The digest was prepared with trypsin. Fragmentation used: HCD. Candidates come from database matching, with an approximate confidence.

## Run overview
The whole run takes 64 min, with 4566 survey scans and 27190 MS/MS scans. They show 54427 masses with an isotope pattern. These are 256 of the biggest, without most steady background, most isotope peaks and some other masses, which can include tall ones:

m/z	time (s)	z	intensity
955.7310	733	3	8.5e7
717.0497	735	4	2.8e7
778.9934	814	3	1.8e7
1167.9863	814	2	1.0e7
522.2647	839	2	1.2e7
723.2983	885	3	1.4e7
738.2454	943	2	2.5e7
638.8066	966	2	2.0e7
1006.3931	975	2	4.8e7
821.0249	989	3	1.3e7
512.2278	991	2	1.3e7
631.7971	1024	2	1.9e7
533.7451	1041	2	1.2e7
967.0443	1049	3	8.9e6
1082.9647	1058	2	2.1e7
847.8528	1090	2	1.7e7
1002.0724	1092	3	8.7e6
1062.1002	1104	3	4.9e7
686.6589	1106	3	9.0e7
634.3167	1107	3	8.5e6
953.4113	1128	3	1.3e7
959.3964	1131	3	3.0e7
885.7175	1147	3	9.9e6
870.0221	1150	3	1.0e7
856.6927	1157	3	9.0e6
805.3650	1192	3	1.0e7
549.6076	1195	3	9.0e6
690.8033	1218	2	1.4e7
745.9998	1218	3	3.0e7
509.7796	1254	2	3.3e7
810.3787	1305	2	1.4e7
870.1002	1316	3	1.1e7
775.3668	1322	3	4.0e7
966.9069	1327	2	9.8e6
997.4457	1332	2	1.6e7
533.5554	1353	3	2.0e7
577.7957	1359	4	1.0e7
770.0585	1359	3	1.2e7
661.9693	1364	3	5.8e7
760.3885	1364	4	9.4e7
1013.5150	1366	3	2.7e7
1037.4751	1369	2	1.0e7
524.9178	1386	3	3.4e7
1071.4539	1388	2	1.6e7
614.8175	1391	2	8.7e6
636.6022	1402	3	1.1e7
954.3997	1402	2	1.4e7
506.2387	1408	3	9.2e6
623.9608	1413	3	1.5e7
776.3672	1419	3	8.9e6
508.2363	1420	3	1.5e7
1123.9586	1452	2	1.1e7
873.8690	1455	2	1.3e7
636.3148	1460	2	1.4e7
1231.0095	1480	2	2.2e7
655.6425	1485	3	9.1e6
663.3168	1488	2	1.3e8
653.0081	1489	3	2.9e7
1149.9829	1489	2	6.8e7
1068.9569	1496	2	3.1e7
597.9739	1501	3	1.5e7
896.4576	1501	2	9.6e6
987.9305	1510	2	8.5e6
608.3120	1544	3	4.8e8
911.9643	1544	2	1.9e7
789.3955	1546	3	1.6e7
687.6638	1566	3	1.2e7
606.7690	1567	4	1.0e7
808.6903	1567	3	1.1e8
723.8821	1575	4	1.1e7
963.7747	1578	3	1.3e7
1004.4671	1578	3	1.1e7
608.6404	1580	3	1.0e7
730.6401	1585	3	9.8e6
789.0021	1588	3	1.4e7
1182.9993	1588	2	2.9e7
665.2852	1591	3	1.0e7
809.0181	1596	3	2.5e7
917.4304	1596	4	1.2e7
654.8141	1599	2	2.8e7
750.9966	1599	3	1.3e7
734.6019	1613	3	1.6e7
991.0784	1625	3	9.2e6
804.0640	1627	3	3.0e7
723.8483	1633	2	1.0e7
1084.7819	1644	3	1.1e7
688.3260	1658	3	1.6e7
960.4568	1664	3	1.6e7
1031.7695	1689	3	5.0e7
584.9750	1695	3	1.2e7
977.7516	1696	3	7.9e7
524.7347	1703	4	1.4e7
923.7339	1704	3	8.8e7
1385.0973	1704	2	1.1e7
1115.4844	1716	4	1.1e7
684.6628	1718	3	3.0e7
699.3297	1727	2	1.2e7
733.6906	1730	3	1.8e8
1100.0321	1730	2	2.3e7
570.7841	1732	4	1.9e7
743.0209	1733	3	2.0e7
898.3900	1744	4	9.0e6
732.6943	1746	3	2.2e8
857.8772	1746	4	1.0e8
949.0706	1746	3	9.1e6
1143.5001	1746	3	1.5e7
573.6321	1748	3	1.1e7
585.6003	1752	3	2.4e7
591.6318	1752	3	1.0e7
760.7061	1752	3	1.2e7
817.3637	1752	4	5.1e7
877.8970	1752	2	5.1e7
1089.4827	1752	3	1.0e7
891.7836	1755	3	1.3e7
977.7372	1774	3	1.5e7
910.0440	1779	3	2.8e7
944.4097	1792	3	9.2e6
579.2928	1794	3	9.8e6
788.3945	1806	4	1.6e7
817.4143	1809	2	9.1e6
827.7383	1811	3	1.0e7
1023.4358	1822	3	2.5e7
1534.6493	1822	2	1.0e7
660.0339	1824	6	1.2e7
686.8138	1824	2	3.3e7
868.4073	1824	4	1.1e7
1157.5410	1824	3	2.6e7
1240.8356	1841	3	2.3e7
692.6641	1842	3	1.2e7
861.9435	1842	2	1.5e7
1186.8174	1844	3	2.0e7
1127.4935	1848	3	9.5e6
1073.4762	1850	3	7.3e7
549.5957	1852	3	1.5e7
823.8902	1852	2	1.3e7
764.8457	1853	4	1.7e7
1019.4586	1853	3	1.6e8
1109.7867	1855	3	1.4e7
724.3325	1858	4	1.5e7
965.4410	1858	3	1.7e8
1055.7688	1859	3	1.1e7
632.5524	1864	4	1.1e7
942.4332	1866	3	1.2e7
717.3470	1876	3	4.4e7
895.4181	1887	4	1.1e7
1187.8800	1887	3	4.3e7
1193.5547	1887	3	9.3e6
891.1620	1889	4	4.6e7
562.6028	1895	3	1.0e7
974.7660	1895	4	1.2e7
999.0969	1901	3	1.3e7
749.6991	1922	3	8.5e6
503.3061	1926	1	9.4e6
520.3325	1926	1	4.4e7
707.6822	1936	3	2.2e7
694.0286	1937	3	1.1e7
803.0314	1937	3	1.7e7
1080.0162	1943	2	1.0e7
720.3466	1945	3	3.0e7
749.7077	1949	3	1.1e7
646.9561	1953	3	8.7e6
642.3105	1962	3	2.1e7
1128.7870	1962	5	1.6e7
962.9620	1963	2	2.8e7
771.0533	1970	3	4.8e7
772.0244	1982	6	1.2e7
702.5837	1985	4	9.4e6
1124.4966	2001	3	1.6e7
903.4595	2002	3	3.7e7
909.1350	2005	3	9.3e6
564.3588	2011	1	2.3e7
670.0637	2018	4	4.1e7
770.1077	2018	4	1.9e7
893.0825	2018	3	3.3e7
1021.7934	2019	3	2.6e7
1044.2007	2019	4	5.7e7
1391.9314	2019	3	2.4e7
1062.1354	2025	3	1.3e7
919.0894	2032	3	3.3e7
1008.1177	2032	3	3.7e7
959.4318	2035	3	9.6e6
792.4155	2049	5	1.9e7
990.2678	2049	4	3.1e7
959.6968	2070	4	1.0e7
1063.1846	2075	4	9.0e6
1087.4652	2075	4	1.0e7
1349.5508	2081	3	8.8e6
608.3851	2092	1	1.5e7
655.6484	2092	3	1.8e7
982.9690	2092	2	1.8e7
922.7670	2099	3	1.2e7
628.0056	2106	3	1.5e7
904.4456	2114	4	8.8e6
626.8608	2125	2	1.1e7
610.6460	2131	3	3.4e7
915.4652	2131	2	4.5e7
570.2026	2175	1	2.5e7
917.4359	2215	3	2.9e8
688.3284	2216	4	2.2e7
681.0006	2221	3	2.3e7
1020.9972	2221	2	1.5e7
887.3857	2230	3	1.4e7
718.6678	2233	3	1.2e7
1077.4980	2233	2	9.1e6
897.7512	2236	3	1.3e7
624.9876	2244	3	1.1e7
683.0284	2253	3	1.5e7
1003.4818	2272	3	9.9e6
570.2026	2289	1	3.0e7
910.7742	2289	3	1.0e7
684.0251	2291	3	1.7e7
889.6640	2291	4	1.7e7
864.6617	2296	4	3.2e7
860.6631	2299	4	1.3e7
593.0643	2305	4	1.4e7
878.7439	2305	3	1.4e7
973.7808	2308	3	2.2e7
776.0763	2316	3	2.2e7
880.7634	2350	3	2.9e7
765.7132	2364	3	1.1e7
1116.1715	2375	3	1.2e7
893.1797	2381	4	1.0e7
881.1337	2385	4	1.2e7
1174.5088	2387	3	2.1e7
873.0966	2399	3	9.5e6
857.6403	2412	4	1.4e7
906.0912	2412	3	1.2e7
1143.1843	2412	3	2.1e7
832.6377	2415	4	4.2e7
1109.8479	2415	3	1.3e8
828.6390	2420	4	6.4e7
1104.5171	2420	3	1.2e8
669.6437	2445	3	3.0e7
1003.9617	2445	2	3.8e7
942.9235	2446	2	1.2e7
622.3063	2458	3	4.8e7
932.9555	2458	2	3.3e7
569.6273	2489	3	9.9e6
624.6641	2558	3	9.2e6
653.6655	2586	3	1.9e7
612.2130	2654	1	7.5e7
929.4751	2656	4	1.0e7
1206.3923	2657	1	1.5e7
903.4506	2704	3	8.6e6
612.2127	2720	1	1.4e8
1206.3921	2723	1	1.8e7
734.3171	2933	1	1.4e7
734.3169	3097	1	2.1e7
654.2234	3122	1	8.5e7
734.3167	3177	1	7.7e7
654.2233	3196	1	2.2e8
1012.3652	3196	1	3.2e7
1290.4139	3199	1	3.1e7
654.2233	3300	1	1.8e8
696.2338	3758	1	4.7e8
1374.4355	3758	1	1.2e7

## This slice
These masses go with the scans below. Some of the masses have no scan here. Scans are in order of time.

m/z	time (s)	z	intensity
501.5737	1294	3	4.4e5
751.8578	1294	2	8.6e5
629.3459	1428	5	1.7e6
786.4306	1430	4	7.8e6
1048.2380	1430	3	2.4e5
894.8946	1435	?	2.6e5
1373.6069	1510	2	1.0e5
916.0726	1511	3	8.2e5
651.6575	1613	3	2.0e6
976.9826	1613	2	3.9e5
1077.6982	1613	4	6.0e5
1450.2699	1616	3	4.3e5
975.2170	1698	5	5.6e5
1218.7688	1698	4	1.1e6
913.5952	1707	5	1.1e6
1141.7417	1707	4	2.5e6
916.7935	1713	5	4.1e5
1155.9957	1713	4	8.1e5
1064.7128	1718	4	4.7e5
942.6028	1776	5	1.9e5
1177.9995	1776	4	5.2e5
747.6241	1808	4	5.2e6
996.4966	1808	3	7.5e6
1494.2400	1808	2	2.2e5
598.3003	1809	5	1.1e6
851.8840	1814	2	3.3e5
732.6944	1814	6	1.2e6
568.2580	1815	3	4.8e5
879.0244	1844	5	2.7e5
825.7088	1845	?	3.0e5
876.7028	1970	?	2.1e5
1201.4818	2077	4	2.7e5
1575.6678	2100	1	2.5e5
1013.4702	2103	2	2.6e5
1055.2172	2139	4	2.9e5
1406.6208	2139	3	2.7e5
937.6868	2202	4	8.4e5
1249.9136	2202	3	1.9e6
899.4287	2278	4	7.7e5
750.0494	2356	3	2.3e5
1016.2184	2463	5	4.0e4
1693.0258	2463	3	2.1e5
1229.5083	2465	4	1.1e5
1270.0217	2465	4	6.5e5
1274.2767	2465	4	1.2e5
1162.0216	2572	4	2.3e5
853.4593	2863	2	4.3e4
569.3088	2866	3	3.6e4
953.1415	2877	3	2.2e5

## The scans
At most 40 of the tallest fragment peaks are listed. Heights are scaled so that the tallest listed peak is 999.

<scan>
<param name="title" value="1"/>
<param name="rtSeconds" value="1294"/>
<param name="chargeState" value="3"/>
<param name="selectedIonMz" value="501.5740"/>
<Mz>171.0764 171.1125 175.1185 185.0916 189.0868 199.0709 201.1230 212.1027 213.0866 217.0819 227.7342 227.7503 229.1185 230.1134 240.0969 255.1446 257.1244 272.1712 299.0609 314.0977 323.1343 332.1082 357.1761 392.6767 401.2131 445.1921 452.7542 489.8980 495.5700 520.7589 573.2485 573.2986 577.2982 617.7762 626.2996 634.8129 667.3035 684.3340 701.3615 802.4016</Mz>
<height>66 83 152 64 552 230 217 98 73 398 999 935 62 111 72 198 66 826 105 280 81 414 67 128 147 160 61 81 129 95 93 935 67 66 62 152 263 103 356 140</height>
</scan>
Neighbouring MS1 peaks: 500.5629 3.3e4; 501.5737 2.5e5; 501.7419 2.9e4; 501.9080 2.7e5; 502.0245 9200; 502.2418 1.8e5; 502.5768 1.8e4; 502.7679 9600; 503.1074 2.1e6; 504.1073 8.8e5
Assigned peaks:
- 175.12: y1
- 189.09: a2
- 199.07: b2-H2O
- 201.12: int. DL-CO
- 212.10: int. QT-H2O
- 217.08: b2
- 229.12: int. DL
- 230.11: int. QT
- 255.14: y2-NH3
- 257.12: int. QQ
- 272.17: y2
- 314.10: b3-H2O
- 332.11: b3
- 357.18: int. DLQ
- 401.21: y3
- 445.19: b4
- 495.57: parent-H2O+++
- 520.76: y9-H2O++
- 573.25: b5
- 573.30: y5
- 577.30: y10-H2O++
- 634.81: y11-H2O++
- 684.33: y6-NH3
- 701.36: y6
- 802.40: y7
Best match: DTDLQQTQATEPR
Match probability: 99%
Next best: none found

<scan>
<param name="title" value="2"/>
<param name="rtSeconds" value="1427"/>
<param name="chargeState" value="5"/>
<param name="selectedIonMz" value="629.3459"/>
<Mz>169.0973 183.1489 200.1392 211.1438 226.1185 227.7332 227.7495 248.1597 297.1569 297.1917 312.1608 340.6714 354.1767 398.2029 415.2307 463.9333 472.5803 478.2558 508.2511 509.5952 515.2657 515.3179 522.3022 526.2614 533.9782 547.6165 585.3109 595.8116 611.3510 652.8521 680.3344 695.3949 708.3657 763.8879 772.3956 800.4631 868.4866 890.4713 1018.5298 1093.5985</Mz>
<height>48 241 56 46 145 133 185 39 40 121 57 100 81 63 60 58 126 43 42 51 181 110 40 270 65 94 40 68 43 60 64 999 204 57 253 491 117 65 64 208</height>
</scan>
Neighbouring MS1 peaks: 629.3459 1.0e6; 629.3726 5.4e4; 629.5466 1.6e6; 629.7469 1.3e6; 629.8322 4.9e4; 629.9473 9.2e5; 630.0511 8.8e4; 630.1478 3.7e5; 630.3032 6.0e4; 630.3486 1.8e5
Assigned peaks:
- 169.10: int. PA
- 183.15: int. PI-CO
- 200.14: int. AK
- 211.14: int. PI
- 226.12: int. QP
- 248.16: y2
- 297.16: int. PAQ
- 297.19: int. PAK
- 354.18: int. QQP
- 398.20: b4
- 463.93: y13+++
- 508.25: b5-H2O
- 515.32: y5
- 522.30: int. PAKPQ
- 526.26: b5
- 533.98: y15+++
- 595.81: b12++
- 611.35: y11++
- 680.33: b7
- 695.39: y13++
- 708.37: b14++
- 763.89: b15-NH3++
- 772.40: b15++
- 800.46: y15++
- 868.49: y8
- 1093.60: y10
Best match: TPAQQPGPTKPSPQQPIPAKPQPQQPVATK
Match probability: 90%
Next best: none found

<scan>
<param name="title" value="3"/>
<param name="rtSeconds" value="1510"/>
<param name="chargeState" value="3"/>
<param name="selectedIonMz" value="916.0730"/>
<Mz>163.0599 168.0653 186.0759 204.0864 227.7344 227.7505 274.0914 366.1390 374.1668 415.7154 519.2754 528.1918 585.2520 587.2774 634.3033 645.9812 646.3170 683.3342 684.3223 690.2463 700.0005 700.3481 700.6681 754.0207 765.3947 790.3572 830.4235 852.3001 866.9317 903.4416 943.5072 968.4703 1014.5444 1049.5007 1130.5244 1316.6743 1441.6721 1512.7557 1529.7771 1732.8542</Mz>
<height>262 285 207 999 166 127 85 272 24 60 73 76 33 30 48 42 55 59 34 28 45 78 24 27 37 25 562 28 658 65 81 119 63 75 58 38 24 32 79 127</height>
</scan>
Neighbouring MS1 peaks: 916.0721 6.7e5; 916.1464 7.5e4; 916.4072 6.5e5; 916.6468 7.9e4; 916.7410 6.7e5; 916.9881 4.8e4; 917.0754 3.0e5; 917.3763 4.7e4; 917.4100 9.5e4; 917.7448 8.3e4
Assigned peaks:
- 168.07: HexNAc-2H2O
- 186.08: HexNAc-H2O
- 204.09: HexNAc
- 366.14: HexHexNAc
- 374.17: int. SSQA
- 415.72: y8++
- 519.28: y5
- 528.19: Hex2HexNAc
- 585.25: int. PVDGSE
- 587.28: b6
- 634.30: y6
- 645.98: Y2+++
- 646.32: Y2+++ isotope
- 683.33: b7-NH3
- 700.00: Y3+++
- 754.02: Y4+++
- 765.39: Y0++
- 830.42: y8
- 866.93: Y1++
- 943.51: y9
- 968.47: Y2++
- 1014.54: y10
- 1049.50: Y3++
- 1130.52: Y4++
- 1316.67: y13
- 1529.78: Y0
- 1732.85: Y1
Best match: VNSSQALPVDGSEVK with an N-glycan of about 1216 Da, composition not settled
Match probability: 90%
Next best: none found

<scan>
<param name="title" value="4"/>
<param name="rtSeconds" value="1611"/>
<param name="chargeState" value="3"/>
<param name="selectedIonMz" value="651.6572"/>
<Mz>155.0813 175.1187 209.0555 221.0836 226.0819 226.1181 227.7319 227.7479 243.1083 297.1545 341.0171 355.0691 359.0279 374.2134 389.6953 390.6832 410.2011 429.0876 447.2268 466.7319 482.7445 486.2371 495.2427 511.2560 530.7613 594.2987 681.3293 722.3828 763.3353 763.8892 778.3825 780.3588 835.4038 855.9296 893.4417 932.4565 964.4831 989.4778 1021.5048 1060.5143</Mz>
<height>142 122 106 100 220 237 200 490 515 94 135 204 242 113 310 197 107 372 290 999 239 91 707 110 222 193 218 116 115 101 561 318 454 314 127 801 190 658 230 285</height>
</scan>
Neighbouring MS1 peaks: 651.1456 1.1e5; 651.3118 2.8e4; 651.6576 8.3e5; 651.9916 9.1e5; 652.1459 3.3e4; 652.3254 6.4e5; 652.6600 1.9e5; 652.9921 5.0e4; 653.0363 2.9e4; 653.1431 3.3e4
Assigned peaks:
- 155.08: int. GP
- 175.12: y1
- 226.08: b2-NH3
- 226.12: int. QP
- 243.11: b2
- 297.15: int. PQA
- 374.21: y4
- 389.70: y8++
- 410.20: int. QPSP
- 466.73: y10++
- 486.24: y11-H2O++
- 495.24: y11++
- 530.76: y12++
- 594.30: y6
- 681.33: y7
- 763.34: b8-NH3
- 763.89: y17++
- 778.38: y8
- 780.36: b8
- 835.40: y9
- 855.93: y19++
- 893.44: b9
- 932.46: y10
- 964.48: b10
- 989.48: y11
- 1021.50: b11
- 1060.51: y12
Best match: NQPSPQAGLAGPGPSGYGAAR
Match probability: 99%
Next best: none found

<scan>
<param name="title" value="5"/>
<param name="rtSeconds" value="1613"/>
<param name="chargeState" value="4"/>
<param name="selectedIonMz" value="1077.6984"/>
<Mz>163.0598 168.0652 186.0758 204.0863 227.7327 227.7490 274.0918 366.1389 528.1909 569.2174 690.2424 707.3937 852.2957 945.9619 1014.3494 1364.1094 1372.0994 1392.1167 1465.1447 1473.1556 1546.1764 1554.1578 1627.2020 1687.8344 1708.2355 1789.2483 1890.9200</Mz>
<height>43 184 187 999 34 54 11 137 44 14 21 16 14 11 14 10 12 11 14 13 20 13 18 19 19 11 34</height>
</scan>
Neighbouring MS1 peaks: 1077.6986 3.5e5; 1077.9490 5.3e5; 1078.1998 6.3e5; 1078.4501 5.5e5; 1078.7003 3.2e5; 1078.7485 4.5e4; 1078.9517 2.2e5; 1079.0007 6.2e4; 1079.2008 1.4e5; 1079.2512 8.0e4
Assigned peaks: -
Best match: unassigned

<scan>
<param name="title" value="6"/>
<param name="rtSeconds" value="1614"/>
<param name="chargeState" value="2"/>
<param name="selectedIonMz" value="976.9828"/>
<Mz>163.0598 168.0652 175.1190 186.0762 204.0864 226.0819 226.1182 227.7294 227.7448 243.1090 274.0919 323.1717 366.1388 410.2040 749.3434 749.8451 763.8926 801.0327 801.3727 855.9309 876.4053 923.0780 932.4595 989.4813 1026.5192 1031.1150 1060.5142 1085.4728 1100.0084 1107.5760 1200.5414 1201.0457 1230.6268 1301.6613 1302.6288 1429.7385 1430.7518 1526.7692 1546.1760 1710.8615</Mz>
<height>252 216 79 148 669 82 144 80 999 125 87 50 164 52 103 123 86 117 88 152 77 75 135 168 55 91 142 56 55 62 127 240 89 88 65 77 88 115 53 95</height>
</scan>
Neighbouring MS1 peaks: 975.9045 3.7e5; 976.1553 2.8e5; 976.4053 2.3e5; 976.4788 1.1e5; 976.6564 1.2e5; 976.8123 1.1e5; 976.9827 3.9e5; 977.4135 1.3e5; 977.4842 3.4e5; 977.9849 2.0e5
Same neutral mass as scan 4, in a different charge state and at about the same time. Shared peaks include that scan's b2, y1, y10, y11, y12, y17++ and y19++.
Assigned peaks:
- 175.12: y1
- 226.08: b2-NH3
- 226.12: int. AGP
- 243.11: b2
- 410.20: int. QPSP
- 763.89: y17++
- 855.93: y19++
- 932.46: y10
- 989.48: y11
- 1060.51: y12
- 1230.63: y14
- 1301.66: y15
- 1429.74: y16
- 1430.75: y16 isotope
- 1526.77: y17
- 1710.86: y19
Best match: NQPSPQAGLAGPGPSGYGAAR
Match probability: 90%
Next best: none found

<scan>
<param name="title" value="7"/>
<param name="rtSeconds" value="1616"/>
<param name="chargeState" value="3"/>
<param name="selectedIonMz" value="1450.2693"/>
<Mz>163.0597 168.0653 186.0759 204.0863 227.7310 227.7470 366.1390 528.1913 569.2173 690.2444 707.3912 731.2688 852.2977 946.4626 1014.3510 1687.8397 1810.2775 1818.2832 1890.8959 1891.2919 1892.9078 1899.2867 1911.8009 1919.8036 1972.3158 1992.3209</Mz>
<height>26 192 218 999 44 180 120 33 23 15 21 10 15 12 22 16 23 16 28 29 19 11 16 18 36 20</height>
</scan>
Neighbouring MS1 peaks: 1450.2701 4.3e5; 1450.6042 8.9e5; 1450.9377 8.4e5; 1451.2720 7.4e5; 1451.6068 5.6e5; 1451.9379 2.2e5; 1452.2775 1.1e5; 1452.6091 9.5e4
Assigned peaks: -
Best match: not identified

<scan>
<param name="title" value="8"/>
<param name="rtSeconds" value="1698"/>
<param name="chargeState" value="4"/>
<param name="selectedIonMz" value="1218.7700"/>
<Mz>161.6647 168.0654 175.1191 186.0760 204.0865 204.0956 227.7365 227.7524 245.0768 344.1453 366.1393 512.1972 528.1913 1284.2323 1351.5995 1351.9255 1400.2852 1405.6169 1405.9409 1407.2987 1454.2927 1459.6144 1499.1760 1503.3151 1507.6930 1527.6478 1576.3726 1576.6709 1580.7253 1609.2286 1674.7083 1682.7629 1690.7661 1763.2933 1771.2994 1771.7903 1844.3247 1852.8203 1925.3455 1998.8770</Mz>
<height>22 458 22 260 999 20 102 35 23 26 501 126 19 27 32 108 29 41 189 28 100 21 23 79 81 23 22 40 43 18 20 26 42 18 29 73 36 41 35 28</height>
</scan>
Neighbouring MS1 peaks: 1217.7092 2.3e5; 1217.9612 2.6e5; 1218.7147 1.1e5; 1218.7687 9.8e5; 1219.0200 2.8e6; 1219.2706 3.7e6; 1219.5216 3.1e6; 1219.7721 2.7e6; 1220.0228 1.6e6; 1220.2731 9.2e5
Assigned peaks:
- 168.07: HexNAc-2H2O
- 175.12: y1
- 186.08: HexNAc-H2O
- 204.09: HexNAc
- 245.08: b2
- 344.15: b3
- 366.14: HexHexNAc
- 512.20: HexHexNAcFuc
- 528.19: Hex2HexNAc
- 1459.61: b12
- 1507.69: Y1++
- 1580.73: Y1+Fuc++
- 1609.23: Y2++
- 1674.71: b14
- 1771.30: Y4++
- 1771.79: Y4++ isotope
Best match: EDVVFTC[Carbamidomethyl]QVEHDSQPAITENHTVR carrying about 2061 Da of N-glycan of unsettled composition
Match probability: 90%
Next best: none found

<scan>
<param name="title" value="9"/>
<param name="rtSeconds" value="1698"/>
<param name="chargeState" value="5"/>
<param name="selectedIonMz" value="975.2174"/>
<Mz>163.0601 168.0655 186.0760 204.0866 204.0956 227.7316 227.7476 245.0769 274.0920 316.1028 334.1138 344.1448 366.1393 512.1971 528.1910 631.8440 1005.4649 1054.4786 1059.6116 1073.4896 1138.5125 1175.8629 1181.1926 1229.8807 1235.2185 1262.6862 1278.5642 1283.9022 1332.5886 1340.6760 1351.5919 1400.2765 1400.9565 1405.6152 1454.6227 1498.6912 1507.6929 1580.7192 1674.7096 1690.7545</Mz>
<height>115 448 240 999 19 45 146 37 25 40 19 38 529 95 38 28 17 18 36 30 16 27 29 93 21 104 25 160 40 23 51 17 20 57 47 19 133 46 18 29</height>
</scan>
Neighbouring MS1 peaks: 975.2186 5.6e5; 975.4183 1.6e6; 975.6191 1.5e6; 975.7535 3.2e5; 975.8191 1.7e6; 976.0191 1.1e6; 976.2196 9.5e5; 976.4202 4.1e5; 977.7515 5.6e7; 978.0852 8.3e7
Assigned peaks: -
Best match: no reliable match

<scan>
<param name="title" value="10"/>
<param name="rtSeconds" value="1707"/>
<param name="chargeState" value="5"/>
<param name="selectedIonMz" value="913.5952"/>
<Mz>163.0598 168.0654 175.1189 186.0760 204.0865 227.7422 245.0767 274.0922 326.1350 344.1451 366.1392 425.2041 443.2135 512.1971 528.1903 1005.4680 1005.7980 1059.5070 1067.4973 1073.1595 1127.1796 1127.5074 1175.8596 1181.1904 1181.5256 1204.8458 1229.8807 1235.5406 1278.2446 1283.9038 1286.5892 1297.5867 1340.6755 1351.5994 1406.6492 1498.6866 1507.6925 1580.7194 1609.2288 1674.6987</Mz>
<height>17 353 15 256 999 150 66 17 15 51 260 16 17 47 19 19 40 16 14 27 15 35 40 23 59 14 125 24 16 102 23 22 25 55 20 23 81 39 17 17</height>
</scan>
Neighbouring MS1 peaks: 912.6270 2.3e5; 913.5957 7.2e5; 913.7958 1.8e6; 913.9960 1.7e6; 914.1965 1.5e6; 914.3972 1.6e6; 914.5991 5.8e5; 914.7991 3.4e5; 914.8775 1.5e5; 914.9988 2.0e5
Assigned peaks:
- 168.07: HexNAc-2H2O
- 175.12: y1
- 186.08: HexNAc-H2O
- 204.09: HexNAc
- 245.08: b2
- 326.14: b3-H2O
- 344.15: b3
- 366.14: HexHexNAc
- 425.20: b4-H2O
- 443.21: b4
- 512.20: HexHexNAcFuc
- 528.19: Hex2HexNAc
- 1005.47: Y1+++
- 1005.80: Y1+++ isotope
- 1073.16: Y2+++
- 1127.18: Y3+++
- 1127.51: Y3+++ isotope
- 1181.19: Y4+++
- 1181.53: Y4+++ isotope
- 1507.69: Y1++
- 1580.72: Y1+Fuc++
- 1609.23: Y2++
- 1674.70: b14
Best match: EDVVFTC[Carbamidomethyl]QVEHDSQPAITENHTVR with an N-glycan of about 1753 Da, composition not settled
Match probability: 90%
Next best: none found

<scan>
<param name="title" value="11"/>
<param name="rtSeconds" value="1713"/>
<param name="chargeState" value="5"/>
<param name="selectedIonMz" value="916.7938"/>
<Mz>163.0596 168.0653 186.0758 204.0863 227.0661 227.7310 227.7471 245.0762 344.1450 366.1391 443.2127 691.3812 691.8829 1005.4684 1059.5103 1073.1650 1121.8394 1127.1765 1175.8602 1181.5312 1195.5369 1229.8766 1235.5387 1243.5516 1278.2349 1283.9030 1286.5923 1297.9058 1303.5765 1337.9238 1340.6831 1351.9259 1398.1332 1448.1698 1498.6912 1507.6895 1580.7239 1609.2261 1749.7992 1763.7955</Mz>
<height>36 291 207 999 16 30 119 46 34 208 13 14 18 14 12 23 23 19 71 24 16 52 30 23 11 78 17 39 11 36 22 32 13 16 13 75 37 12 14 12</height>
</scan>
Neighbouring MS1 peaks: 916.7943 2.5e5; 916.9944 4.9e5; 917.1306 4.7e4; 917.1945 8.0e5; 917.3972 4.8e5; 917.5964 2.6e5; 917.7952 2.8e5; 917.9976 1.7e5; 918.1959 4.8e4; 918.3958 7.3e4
Assigned peaks: -
Best match: none found

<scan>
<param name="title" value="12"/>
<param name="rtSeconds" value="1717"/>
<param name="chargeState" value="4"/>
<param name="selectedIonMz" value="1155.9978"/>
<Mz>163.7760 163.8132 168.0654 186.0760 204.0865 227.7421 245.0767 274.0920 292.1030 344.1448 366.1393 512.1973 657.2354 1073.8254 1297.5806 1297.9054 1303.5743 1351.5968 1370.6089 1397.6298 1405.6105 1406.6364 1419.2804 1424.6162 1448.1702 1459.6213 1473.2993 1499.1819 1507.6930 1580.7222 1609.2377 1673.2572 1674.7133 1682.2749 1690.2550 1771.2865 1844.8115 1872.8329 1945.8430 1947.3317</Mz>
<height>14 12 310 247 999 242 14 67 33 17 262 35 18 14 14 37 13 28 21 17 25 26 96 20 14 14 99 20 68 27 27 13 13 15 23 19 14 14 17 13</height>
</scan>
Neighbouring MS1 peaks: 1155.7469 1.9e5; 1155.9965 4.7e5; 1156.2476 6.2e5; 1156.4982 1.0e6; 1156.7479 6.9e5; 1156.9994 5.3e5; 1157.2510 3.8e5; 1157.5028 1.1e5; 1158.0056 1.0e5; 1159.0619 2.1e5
Assigned peaks: -
Best match: no peptide assigned

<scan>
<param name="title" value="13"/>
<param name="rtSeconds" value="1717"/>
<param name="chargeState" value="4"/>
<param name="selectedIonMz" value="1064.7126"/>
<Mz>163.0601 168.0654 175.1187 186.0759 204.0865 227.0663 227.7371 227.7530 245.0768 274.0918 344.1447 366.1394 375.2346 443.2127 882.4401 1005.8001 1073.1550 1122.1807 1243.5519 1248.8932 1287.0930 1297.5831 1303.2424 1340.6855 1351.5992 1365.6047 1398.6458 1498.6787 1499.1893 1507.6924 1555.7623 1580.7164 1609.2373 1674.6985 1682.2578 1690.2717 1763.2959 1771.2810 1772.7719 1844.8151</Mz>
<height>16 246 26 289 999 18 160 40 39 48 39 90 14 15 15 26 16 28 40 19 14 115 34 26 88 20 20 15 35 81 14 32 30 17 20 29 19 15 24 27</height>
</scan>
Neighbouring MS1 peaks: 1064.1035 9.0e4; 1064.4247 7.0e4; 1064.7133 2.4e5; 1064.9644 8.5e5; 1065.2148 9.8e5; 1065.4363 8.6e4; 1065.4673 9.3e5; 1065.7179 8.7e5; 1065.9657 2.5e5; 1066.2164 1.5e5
Assigned peaks:
- 168.07: HexNAc-2H2O
- 175.12: y1
- 186.08: HexNAc-H2O
- 204.09: HexNAc
- 227.07: b2-H2O
- 245.08: b2
- 344.14: b3
- 366.14: HexHexNAc
- 375.23: y3
- 443.21: b4
- 1073.16: Y2+++
- 1507.69: Y1++
- 1580.72: Y1+Fuc++
- 1609.24: Y2++
- 1674.70: b14
- 1682.26: Y2+Fuc++
- 1690.27: Y3++
- 1771.28: Y4++
Best match: EDVVFTC[Carbamidomethyl]QVEHDSQPAITENHTVR, glycosylated (about 1445 Da of glycan, composition uncertain)
Match probability: 90%
Next best: none found

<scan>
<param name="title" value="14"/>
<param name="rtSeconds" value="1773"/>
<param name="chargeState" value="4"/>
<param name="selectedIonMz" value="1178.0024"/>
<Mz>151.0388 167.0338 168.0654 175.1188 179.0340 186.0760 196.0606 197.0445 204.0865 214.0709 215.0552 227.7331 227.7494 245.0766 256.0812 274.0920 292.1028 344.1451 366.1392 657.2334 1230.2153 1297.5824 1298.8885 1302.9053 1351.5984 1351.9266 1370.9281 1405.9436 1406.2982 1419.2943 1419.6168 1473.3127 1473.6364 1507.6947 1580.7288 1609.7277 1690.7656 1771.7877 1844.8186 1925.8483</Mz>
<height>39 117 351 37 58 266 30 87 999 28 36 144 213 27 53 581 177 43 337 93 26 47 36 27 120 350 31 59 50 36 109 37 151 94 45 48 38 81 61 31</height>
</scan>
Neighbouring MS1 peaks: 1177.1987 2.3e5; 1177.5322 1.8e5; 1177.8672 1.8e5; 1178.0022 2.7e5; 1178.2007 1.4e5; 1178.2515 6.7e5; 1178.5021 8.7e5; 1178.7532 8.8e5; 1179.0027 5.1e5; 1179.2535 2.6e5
Assigned peaks: -
Best match: no confident match

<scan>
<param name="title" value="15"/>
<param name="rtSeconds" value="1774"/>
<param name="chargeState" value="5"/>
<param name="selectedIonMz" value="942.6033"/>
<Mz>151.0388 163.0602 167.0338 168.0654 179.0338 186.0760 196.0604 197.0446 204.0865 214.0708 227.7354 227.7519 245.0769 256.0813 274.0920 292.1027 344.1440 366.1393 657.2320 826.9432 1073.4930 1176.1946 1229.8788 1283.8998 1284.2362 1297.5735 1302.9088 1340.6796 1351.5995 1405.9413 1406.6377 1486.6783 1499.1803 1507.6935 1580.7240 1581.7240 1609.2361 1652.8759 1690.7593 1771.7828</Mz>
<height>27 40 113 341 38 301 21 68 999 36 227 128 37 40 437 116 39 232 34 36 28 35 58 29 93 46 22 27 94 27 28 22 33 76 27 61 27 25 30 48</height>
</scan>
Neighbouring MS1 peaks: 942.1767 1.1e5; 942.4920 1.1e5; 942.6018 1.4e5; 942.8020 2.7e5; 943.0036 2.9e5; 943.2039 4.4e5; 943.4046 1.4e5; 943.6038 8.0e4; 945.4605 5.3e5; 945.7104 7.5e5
Assigned peaks: -
Best match: no confident match

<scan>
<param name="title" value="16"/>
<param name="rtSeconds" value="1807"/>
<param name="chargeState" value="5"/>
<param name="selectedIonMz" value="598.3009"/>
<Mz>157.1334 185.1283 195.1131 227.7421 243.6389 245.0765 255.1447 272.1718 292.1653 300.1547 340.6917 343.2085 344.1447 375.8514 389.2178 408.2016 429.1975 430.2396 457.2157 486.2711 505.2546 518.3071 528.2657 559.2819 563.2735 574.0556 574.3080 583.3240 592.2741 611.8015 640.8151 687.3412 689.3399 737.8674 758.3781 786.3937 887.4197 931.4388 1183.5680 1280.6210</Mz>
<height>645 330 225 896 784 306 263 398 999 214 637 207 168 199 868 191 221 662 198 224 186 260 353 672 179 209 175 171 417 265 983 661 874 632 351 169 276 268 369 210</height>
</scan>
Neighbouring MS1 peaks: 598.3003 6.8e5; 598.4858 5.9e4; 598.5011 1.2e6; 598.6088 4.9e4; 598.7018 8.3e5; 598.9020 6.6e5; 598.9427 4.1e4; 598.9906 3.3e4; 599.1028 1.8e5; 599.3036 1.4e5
Assigned peaks:
- 157.13: a2
- 185.13: b2
- 195.11: int. PP
- 245.08: int. DE
- 255.14: y2-NH3
- 272.17: y2
- 292.17: int. PPP
- 300.15: b3
- 343.21: y3
- 344.14: int. DEV
- 389.22: int. PPPP
- 429.20: b4
- 430.24: y4
- 486.27: int. PPPPP
- 528.27: b5
- 559.28: y5
- 583.32: int. PPPPPP
- 640.82: y12++
- 687.34: y6
- 689.34: y13++
- 737.87: y14++
- 758.38: y7
- 786.39: y15++
- 887.42: y8
- 931.44: b9
- 1183.57: y11
- 1280.62: y12
Best match: ALDEVTSSQPPPPPPPPPPAQEAQESAPR
Match probability: 99%
Next best: none found

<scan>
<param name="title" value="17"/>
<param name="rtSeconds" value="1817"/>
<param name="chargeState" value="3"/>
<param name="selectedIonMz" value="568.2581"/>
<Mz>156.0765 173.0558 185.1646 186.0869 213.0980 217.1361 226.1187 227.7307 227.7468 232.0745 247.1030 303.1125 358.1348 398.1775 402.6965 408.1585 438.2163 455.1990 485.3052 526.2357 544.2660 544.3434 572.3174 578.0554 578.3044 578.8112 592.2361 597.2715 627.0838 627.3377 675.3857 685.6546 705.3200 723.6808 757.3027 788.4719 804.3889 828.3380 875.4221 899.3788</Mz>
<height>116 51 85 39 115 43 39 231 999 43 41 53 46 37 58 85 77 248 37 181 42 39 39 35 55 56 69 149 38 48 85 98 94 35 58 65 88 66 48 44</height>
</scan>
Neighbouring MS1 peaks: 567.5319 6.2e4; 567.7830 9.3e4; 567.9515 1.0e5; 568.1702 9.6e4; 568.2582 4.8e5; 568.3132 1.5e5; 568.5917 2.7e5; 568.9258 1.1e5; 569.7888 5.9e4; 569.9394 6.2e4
Assigned peaks:
- 156.08: y1
- 173.06: b2
- 186.09: int. AGG
- 213.10: y2
- 303.11: int. AAC[Carbamidomethyl]
- 358.13: b4
- 398.18: y4
- 455.20: y5
- 526.24: y6
- 592.24: b6
- 597.27: y7
- 705.32: b7
- 757.30: y8
- 804.39: b8
- 828.34: y9
- 875.42: b9
- 899.38: y10
Best match: DGGQYALVAAC[Carbamidomethyl]AAGGQGH
Match probability: 99%
Next best: none found

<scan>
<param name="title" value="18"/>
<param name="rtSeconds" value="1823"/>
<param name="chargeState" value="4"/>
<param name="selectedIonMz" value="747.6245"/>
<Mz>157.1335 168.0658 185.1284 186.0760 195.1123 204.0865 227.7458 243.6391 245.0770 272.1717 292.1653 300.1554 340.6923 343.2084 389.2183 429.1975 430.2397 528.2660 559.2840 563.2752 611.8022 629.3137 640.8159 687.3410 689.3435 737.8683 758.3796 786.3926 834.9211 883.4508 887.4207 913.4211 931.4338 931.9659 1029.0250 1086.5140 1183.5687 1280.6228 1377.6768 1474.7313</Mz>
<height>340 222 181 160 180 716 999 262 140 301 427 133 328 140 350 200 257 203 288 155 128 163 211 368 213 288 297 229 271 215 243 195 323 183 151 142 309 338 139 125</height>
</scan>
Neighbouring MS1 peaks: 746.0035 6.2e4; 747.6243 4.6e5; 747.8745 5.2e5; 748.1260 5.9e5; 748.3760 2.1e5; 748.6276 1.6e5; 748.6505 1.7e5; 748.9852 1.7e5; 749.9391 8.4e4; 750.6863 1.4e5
The same neutral mass as scan 16, at another charge and at about the same time. Recurring here: that scan's y7, y8, y11, y12, y12++, y13++, y14++ and y15++.
Assigned peaks:
- 157.13: a2
- 185.13: b2
- 195.11: int. PP
- 245.08: int. DE
- 272.17: y2
- 292.17: int. PPP
- 300.16: b3
- 343.21: y3
- 389.22: int. PPPP
- 429.20: b4
- 430.24: y4
- 528.27: b5
- 559.28: y5
- 629.31: b6
- 640.82: y12++
- 687.34: y6
- 689.34: y13++
- 737.87: y14++
- 758.38: y7
- 786.39: y15++
- 834.92: y16++
- 883.45: y17++
- 887.42: y8
- 913.42: b9-H2O
- 931.43: b9
- 931.97: y18++
- 1029.03: y20++
- 1086.51: y10
- 1183.57: y11
- 1280.62: y12
- 1377.68: y13
- 1474.73: y14
Best match: ALDEVTSSQPPPPPPPPPPAQEAQESAPR
Match probability: 99%
Next best: none found

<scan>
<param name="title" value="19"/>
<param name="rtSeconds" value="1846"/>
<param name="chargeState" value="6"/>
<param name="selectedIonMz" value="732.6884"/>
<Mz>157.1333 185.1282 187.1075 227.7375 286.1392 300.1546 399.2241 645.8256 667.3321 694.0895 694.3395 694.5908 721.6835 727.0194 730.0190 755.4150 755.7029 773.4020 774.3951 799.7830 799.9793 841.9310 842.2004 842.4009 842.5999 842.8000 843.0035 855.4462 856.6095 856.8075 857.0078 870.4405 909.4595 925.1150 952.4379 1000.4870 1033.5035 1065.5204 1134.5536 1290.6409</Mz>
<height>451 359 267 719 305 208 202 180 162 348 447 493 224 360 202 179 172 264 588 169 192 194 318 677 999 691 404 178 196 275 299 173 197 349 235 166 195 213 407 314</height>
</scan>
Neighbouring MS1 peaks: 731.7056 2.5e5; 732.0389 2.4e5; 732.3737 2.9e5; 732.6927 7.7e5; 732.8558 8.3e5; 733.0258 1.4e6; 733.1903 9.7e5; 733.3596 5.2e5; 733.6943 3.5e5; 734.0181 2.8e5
Assigned peaks:
- 157.13: a2
- 185.13: b2
- 300.15: b3
- 399.22: b4
- 667.33: y18+++
- 721.68: y19+++
- 773.40: y14++
- 841.93: y15++
- 925.12: y25+++
- 1000.49: y18++
Best match: LADVMAQTHIENHSAPPDVTTYTSEHSIQVERPQGSTTSR
Match probability: 60%
Next best: none found

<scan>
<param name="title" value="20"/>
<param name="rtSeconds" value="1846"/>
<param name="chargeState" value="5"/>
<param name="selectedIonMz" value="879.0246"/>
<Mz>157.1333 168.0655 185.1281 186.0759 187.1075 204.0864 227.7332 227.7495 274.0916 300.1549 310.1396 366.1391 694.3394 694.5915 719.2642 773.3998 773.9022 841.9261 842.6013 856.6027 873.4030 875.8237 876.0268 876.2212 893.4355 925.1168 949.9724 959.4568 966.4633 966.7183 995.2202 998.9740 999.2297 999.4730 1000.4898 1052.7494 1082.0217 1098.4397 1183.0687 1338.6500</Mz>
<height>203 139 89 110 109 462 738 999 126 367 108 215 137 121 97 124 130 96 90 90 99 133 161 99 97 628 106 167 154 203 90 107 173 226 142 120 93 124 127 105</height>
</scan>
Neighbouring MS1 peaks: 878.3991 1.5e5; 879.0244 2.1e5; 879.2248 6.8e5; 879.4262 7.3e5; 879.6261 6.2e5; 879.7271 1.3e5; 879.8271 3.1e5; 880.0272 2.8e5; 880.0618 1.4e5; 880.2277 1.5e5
Assigned peaks:
- 157.13: a2
- 185.13: b2
- 300.15: b3
- 310.14: int. PPD
- 773.40: y14++
- 773.90: y14++ isotope
- 841.93: y15++
- 925.12: y25+++
- 949.97: y17++
- 1000.49: y18++
- 1082.02: y19++
- 1183.07: y21++
- 1338.65: y24++
Best match: LADVMAQTHIENHSAPPDVTTYTSEHSIQVERPQGSTTSR
Match probability: 90%
Next best: none found

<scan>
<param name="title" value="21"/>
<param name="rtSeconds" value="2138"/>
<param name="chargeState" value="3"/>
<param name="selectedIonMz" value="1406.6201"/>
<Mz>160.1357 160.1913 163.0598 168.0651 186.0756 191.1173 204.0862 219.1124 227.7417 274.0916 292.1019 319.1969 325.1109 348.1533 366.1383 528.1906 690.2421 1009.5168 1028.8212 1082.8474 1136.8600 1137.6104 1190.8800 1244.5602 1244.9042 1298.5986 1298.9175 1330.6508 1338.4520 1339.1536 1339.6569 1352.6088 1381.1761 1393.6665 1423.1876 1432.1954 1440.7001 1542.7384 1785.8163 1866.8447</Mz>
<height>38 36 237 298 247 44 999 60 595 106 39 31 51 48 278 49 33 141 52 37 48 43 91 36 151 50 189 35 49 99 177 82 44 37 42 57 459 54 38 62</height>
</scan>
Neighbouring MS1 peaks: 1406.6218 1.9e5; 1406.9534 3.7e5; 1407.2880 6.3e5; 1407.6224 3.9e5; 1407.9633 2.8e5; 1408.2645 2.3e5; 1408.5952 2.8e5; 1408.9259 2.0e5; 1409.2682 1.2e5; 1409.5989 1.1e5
Assigned peaks:
- 168.07: HexNAc-2H2O
- 186.08: HexNAc-H2O
- 191.12: a2
- 204.09: HexNAc
- 219.11: b2
- 319.20: y3
- 348.15: b3
- 366.14: HexHexNAc
- 528.19: Hex2HexNAc
- 1009.52: y9
- 1137.61: y10
- 1339.15: Y0++
- 1339.66: Y0++ isotope
- 1440.70: Y1++
Best match: FAEINGSALC[Carbamidomethyl]SYNIKPSEYTLTAK plus an N-glycan near 1541 Da; its composition is open
Match probability: 90%
Next best: none found

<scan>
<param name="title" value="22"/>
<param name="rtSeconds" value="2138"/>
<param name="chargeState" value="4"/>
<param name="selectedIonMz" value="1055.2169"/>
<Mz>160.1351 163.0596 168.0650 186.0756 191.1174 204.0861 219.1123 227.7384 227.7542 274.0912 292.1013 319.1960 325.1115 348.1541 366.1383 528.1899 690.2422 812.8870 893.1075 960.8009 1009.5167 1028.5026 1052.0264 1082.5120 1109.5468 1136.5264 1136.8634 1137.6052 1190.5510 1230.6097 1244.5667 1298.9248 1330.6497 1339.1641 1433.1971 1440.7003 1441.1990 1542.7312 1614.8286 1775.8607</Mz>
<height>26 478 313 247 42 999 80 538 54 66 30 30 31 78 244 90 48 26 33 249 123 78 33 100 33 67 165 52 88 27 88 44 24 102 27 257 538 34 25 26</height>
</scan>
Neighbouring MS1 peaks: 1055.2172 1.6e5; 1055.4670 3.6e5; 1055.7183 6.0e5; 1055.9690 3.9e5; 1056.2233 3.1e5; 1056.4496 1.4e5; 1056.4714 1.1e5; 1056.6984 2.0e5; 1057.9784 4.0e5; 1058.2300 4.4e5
Assigned peaks:
- 168.07: HexNAc-2H2O
- 186.08: HexNAc-H2O
- 191.12: a2
- 204.09: HexNAc
- 219.11: b2
- 319.20: y3
- 348.15: b3
- 366.14: HexHexNAc
- 528.19: Hex2HexNAc
- 893.11: Y0+++
- 960.80: Y1+++
- 1009.52: y9
- 1028.50: Y2+++
- 1052.03: y19++
- 1082.51: Y3+++
- 1136.53: Y4+++
- 1136.86: Y4+++ isotope
- 1137.61: y10
- 1190.55: Y5+++
- 1339.16: Y0++
- 1440.70: Y1++
- 1441.20: Y1++ isotope
- 1614.83: y14
Best match: FAEINGSALC[Carbamidomethyl]SYNIKPSEYTLTAK carrying about 1541 Da of N-glycan of unsettled composition
Match probability: 90%
Next best: none found

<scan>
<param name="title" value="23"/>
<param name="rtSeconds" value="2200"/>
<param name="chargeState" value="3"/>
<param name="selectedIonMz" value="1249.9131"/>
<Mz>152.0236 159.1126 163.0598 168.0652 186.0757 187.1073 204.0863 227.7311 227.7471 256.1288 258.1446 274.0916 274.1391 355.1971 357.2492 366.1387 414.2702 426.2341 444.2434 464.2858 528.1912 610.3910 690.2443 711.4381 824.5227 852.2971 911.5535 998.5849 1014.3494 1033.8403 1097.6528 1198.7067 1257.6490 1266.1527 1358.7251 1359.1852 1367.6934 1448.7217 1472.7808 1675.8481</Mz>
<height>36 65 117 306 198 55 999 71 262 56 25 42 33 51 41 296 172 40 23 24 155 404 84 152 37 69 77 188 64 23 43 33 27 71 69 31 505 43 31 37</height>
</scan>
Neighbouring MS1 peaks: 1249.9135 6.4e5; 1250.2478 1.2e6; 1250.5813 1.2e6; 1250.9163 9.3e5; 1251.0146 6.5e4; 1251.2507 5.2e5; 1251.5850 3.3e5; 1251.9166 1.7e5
Assigned peaks:
- 159.11: a2
- 168.07: HexNAc-2H2O
- 186.08: HexNAc-H2O
- 187.11: b2
- 204.09: HexNAc
- 256.13: b3-H2O
- 258.14: int. SVA
- 274.14: b3
- 355.20: b4-H2O
- 357.25: y3
- 366.14: HexHexNAc
- 414.27: y4
- 426.23: b5-H2O
- 444.24: b5
- 464.29: int. PVGPI
- 528.19: Hex2HexNAc
- 610.39: y6
- 711.44: y7
- 824.52: y8
- 911.55: y9
- 998.58: y10
- 1033.84: Y3+++
- 1097.65: y11
- 1198.71: y12
- 1266.15: Y0++
- 1358.73: y13
- 1367.69: Y1++
- 1472.78: y14
Best match: SVSVAAGDSATLNC[Carbamidomethyl]TVSSLTPVGPIK plus an N-glycan near 1216 Da; its composition is open
Match probability: 90%
Next best: none found

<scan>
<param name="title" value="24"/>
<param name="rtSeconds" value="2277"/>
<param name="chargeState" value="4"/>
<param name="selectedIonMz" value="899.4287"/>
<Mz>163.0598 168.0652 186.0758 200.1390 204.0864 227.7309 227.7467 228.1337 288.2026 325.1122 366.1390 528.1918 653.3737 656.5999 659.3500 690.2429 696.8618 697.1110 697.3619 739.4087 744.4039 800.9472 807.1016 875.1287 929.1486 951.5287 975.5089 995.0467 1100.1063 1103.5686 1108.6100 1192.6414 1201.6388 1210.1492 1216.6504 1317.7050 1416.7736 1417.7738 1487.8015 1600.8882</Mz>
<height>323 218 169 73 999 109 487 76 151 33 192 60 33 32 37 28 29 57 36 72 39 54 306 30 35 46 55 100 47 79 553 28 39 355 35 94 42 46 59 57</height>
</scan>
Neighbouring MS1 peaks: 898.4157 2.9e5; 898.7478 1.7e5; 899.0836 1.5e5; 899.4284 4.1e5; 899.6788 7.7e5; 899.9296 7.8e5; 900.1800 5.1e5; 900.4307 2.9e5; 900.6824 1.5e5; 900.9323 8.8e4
Assigned peaks:
- 168.07: HexNAc-2H2O
- 186.08: HexNAc-H2O
- 200.14: a2
- 204.09: HexNAc
- 228.13: b2
- 288.20: y2
- 366.14: HexHexNAc
- 528.19: Hex2HexNAc
- 653.37: y5
- 659.35: y12++
- 696.86: Y3++++
- 697.11: Y3++++ isotope
- 697.36: Y3++++ 2nd isotope
- 739.41: Y0+++
- 744.40: y14++
- 800.95: y15++
- 807.10: Y1+++
- 951.53: y18++
- 975.51: y9
- 995.05: y19++
- 1103.57: y10
- 1108.61: Y0++
- 1210.15: Y1++
- 1216.65: y11
- 1317.71: y12
- 1416.77: y13
- 1417.77: y13 isotope
- 1487.80: y14
- 1600.89: y15
Best match: N[Glycan:HexNAc2Hex6]LSTSIIAVTIQGGAHHLDLR
Match probability: 90%
Next best: none found

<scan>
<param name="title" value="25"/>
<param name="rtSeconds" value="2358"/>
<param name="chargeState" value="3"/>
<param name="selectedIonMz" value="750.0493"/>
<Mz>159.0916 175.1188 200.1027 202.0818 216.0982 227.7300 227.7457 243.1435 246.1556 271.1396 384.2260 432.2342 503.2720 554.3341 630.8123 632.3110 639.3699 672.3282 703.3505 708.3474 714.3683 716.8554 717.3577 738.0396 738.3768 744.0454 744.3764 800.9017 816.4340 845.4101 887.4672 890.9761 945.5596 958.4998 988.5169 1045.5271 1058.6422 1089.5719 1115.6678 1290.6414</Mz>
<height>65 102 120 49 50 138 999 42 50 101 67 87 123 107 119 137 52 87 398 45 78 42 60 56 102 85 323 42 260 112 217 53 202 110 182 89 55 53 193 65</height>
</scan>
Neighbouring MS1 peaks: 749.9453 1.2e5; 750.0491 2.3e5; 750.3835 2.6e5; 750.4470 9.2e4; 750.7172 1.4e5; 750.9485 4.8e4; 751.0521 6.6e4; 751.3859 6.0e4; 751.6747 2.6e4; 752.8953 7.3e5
Assigned peaks:
- 159.09: immonium W
- 175.12: y1
- 202.08: int. SN
- 216.10: int. NT
- 246.16: y2
- 432.23: y3
- 503.27: y4
- 554.33: b5
- 630.81: b11++
- 632.31: y5
- 672.33: b12-H2O++
- 703.35: y6
- 708.35: b13-NH3++
- 714.37: b6
- 716.86: b13++
- 717.36: b13++ isotope
- 744.05: parent-H2O+++
- 744.38: parent-NH3+++
- 816.43: y7
- 845.41: b7
- 887.47: y8
- 958.50: b8
- 988.52: y9
- 1045.53: b9
- 1089.57: y10
- 1290.64: y12
Best match: VQRAVC[Carbamidomethyl]MLSNTTAIAEAWAR
Match probability: 99%
Next best: none found

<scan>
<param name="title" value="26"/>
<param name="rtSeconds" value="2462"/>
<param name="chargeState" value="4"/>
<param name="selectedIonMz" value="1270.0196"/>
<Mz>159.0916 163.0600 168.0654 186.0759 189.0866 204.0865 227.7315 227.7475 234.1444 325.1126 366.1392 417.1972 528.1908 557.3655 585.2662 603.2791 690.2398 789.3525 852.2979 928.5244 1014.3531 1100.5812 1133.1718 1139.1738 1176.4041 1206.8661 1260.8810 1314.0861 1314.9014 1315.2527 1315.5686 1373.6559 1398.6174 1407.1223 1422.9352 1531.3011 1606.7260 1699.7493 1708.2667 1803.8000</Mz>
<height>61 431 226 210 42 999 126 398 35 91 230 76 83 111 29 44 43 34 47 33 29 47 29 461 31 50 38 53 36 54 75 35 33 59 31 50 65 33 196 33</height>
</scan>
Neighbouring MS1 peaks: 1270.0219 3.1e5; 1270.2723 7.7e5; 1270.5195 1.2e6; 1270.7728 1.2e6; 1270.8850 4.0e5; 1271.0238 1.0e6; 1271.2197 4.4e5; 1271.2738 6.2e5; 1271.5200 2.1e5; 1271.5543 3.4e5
Assigned peaks:
- 159.09: immonium W
- 168.07: HexNAc-2H2O
- 186.08: HexNAc-H2O
- 189.09: b2
- 204.09: HexNAc
- 234.14: y2
- 366.14: HexHexNAc
- 417.20: b4
- 528.19: Hex2HexNAc
- 557.37: y5
- 585.27: b5-H2O
- 603.28: b5
- 789.35: b6
- 928.52: y8
- 1100.58: y10
- 1139.17: Y1+++
- 1206.87: Y2+++
- 1260.88: Y3+++
- 1314.90: Y4+++
- 1373.66: y13
- 1398.62: y24++
- 1606.73: Y0++
- 1708.27: Y1++
Best match: TSLDWWTTDTC[Carbamidomethyl]NMINGTDGDSFHPLISK plus an N-glycan near 1865 Da; its composition is open
Match probability: 90%
Next best: none found

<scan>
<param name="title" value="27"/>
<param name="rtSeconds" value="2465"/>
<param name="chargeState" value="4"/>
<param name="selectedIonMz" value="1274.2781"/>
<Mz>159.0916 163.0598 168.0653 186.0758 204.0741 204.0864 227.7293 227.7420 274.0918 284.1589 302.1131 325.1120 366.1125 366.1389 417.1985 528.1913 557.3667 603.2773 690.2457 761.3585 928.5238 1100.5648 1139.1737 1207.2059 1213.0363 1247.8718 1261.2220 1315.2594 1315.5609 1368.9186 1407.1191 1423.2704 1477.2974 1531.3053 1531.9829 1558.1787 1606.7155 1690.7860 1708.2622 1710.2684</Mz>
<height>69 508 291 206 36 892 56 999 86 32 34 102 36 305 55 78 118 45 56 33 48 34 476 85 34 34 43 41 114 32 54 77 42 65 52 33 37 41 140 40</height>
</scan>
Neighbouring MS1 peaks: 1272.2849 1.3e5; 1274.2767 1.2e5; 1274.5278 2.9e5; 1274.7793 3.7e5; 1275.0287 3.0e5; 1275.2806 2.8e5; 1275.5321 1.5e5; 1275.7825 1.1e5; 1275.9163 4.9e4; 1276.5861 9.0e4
Assigned peaks: -
Best match: no reliable match

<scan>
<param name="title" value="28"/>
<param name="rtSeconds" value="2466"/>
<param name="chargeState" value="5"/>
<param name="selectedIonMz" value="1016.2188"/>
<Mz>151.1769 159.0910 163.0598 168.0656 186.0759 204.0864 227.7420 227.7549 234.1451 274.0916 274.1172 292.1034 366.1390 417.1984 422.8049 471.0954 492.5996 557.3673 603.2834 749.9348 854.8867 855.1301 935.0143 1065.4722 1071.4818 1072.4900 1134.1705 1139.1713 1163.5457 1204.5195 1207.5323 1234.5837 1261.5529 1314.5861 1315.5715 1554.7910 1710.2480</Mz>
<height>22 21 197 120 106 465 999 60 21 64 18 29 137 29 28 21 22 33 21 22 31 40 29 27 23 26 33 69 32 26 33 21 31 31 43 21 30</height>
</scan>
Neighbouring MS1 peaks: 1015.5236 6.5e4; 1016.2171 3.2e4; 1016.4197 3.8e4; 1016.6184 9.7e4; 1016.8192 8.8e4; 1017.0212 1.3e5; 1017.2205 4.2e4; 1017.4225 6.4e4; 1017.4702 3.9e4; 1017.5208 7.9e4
Assigned peaks: -
Best match: not identified

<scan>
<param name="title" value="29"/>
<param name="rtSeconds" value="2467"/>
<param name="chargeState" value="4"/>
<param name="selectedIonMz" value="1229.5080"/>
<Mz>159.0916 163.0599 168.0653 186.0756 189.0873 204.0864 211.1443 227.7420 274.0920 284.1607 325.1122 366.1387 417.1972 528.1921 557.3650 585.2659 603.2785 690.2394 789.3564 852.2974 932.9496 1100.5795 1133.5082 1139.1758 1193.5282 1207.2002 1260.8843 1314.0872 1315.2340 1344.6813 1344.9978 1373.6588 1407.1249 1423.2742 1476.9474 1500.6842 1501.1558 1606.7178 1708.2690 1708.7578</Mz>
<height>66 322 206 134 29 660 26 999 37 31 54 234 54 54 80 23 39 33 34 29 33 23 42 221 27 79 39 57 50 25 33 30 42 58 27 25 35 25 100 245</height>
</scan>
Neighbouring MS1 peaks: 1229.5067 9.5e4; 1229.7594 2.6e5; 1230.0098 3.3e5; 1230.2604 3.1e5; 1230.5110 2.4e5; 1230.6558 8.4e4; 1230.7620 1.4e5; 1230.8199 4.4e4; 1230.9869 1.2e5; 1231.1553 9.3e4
Assigned peaks:
- 159.09: immonium W
- 168.07: HexNAc-2H2O
- 186.08: HexNAc-H2O
- 189.09: b2
- 204.09: HexNAc
- 211.14: int. PL
- 284.16: b3-H2O
- 366.14: HexHexNAc
- 417.20: b4
- 528.19: Hex2HexNAc
- 557.37: y5
- 585.27: b5-H2O
- 603.28: b5
- 789.36: b6
- 1100.58: y10
- 1139.18: Y1+++
- 1260.88: Y3+++
- 1373.66: y13
- 1606.72: Y0++
- 1708.27: Y1++
- 1708.76: Y1++ isotope
Best match: TSLDWWTTDTC[Carbamidomethyl]NMINGTDGDSFHPLISK with an N-glycan of about 1703 Da, composition not settled
Match probability: 90%
Next best: none found

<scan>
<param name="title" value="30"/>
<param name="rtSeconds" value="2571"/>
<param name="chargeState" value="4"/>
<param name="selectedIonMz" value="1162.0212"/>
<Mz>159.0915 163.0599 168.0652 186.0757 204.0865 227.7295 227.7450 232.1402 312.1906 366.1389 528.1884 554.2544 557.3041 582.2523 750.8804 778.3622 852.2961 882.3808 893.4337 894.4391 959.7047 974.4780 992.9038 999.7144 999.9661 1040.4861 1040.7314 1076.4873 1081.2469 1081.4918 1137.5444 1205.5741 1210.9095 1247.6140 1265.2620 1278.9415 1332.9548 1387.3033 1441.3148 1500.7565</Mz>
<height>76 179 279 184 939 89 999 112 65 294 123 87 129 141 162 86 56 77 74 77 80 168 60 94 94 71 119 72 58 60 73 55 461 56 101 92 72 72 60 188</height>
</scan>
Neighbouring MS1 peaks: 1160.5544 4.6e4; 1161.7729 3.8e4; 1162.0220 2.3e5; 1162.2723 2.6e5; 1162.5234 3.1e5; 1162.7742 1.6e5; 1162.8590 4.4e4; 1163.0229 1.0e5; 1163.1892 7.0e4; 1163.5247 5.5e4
Assigned peaks:
- 168.07: HexNAc-2H2O
- 186.08: HexNAc-H2O
- 204.09: HexNAc
- 232.14: y2
- 312.19: int. PTL
- 366.14: HexHexNAc
- 528.19: Hex2HexNAc
- 554.25: a5
- 582.25: b5
- 778.36: y6
- 893.43: b8
- 894.44: b8 isotope
- 974.48: y8
- 999.71: Y3++++
- 999.97: Y3++++ isotope
- 1137.54: y9
- 1210.91: Y1+++
Best match: TDDLHPTLPAGQYYLN[Glycan:HexNAc2Hex5]ITYNYPVHFFDGR selected as M+1
Match probability: 90%
Next best: none found

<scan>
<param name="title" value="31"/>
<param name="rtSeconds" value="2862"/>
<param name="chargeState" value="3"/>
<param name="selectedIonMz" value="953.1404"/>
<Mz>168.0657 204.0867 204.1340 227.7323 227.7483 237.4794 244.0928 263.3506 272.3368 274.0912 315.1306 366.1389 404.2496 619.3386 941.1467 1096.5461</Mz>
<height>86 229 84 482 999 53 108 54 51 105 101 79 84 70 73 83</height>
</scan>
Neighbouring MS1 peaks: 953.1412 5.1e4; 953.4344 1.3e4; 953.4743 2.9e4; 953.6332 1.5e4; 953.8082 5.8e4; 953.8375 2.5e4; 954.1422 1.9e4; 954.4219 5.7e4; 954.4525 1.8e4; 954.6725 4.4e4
Assigned peaks:
- 204.13: y2
- 244.09: b2
- 315.13: b3
- 404.25: y4
- 619.34: y7
- 1096.55: y11
Best match: DQAFGNGSGIIIVAETSTGC[Carbamidomethyl]LFAGSSLGK
Match probability: 60%
Next best: none found

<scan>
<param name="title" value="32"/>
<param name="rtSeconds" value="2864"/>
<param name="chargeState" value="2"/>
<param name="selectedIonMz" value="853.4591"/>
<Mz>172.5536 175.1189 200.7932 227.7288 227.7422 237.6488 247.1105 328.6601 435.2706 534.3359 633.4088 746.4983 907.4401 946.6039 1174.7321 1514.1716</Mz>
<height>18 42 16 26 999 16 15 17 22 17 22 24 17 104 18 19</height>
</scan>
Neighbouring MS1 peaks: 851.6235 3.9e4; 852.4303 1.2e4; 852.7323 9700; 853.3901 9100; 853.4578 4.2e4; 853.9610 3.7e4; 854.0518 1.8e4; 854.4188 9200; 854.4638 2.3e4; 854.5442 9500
Assigned peaks:
- 175.12: y1
- 435.27: y3
- 534.34: y4
- 633.41: y5
- 746.50: y6
- 946.60: y8
Best match: DAGSSDNITVIVVFLR
Match probability: 90%
Next best: none found

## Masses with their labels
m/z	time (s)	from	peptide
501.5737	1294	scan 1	DTDLQQTQATEPR
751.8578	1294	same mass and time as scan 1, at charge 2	DTDLQQTQATEPR
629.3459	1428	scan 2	TPAQQPGPTKPSPQQPIPAKPQPQQPVATK
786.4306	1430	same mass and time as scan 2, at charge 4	TPAQQPGPTKPSPQQPIPAKPQPQQPVATK
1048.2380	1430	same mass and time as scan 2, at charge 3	TPAQQPGPTKPSPQQPIPAKPQPQQPVATK
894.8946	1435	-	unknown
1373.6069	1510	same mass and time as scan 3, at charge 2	VNSSQALPVDGSEVK carrying about 1216 Da of N-glycan of unsettled composition
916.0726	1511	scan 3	VNSSQALPVDGSEVK plus an N-glycan near 1216 Da; its composition is open
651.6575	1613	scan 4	NQPSPQAGLAGPGPSGYGAAR
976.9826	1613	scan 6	NQPSPQAGLAGPGPSGYGAAR
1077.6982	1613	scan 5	unknown
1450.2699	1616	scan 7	unknown
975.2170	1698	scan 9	unknown
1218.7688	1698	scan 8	EDVVFTC[Carbamidomethyl]QVEHDSQPAITENHTVR with an N-glycan of about 2061 Da, composition not settled
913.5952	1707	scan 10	EDVVFTC[Carbamidomethyl]QVEHDSQPAITENHTVR, glycosylated (about 1753 Da of glycan, composition uncertain)
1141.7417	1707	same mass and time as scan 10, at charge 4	EDVVFTC[Carbamidomethyl]QVEHDSQPAITENHTVR plus an N-glycan near 1753 Da; its composition is open
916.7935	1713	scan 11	unknown
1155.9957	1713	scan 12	unknown
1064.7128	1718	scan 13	EDVVFTC[Carbamidomethyl]QVEHDSQPAITENHTVR plus an N-glycan near 1445 Da; its composition is open
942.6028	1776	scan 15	unknown
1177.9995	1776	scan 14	unknown
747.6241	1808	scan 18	ALDEVTSSQPPPPPPPPPPAQEAQESAPR
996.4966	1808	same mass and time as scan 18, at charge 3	ALDEVTSSQPPPPPPPPPPAQEAQESAPR
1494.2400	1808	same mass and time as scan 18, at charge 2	ALDEVTSSQPPPPPPPPPPAQEAQESAPR
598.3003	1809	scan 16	ALDEVTSSQPPPPPPPPPPAQEAQESAPR
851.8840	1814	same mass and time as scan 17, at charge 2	DGGQYALVAAC[Carbamidomethyl]AAGGQGH
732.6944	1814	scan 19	LADVMAQTHIENHSAPPDVTTYTSEHSIQVERPQGSTTSR (uncertain)
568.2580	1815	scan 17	DGGQYALVAAC[Carbamidomethyl]AAGGQGH
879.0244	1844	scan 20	LADVMAQTHIENHSAPPDVTTYTSEHSIQVERPQGSTTSR
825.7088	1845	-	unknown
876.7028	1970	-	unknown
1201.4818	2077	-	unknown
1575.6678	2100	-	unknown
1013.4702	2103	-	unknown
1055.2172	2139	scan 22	FAEINGSALC[Carbamidomethyl]SYNIKPSEYTLTAK carrying about 1541 Da of N-glycan of unsettled composition
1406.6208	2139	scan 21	FAEINGSALC[Carbamidomethyl]SYNIKPSEYTLTAK with an N-glycan of about 1541 Da, composition not settled
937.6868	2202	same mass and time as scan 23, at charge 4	SVSVAAGDSATLNC[Carbamidomethyl]TVSSLTPVGPIK carrying about 1216 Da of N-glycan of unsettled composition
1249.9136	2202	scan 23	SVSVAAGDSATLNC[Carbamidomethyl]TVSSLTPVGPIK plus an N-glycan near 1216 Da; its composition is open
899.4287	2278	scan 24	N[Glycan:HexNAc2Hex6]LSTSIIAVTIQGGAHHLDLR
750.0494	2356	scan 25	VQRAVC[Carbamidomethyl]MLSNTTAIAEAWAR
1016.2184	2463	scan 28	unknown
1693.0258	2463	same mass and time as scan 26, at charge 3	TSLDWWTTDTC[Carbamidomethyl]NMINGTDGDSFHPLISK, glycosylated (about 1865 Da of glycan, composition uncertain)
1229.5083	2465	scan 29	TSLDWWTTDTC[Carbamidomethyl]NMINGTDGDSFHPLISK with an N-glycan of about 1703 Da, composition not settled
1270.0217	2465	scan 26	TSLDWWTTDTC[Carbamidomethyl]NMINGTDGDSFHPLISK plus an N-glycan near 1865 Da; its composition is open
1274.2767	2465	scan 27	unknown
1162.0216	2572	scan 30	TDDLHPTLPAGQYYLN[Glycan:HexNAc2Hex5]ITYNYPVHFFDGR selected as M+1
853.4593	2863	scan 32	DAGSSDNITVIVVFLR
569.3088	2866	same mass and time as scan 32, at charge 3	DAGSSDNITVIVVFLR
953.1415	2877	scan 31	DQAFGNGSGIIIVAETSTGC[Carbamidomethyl]LFAGSSLGK (uncertain)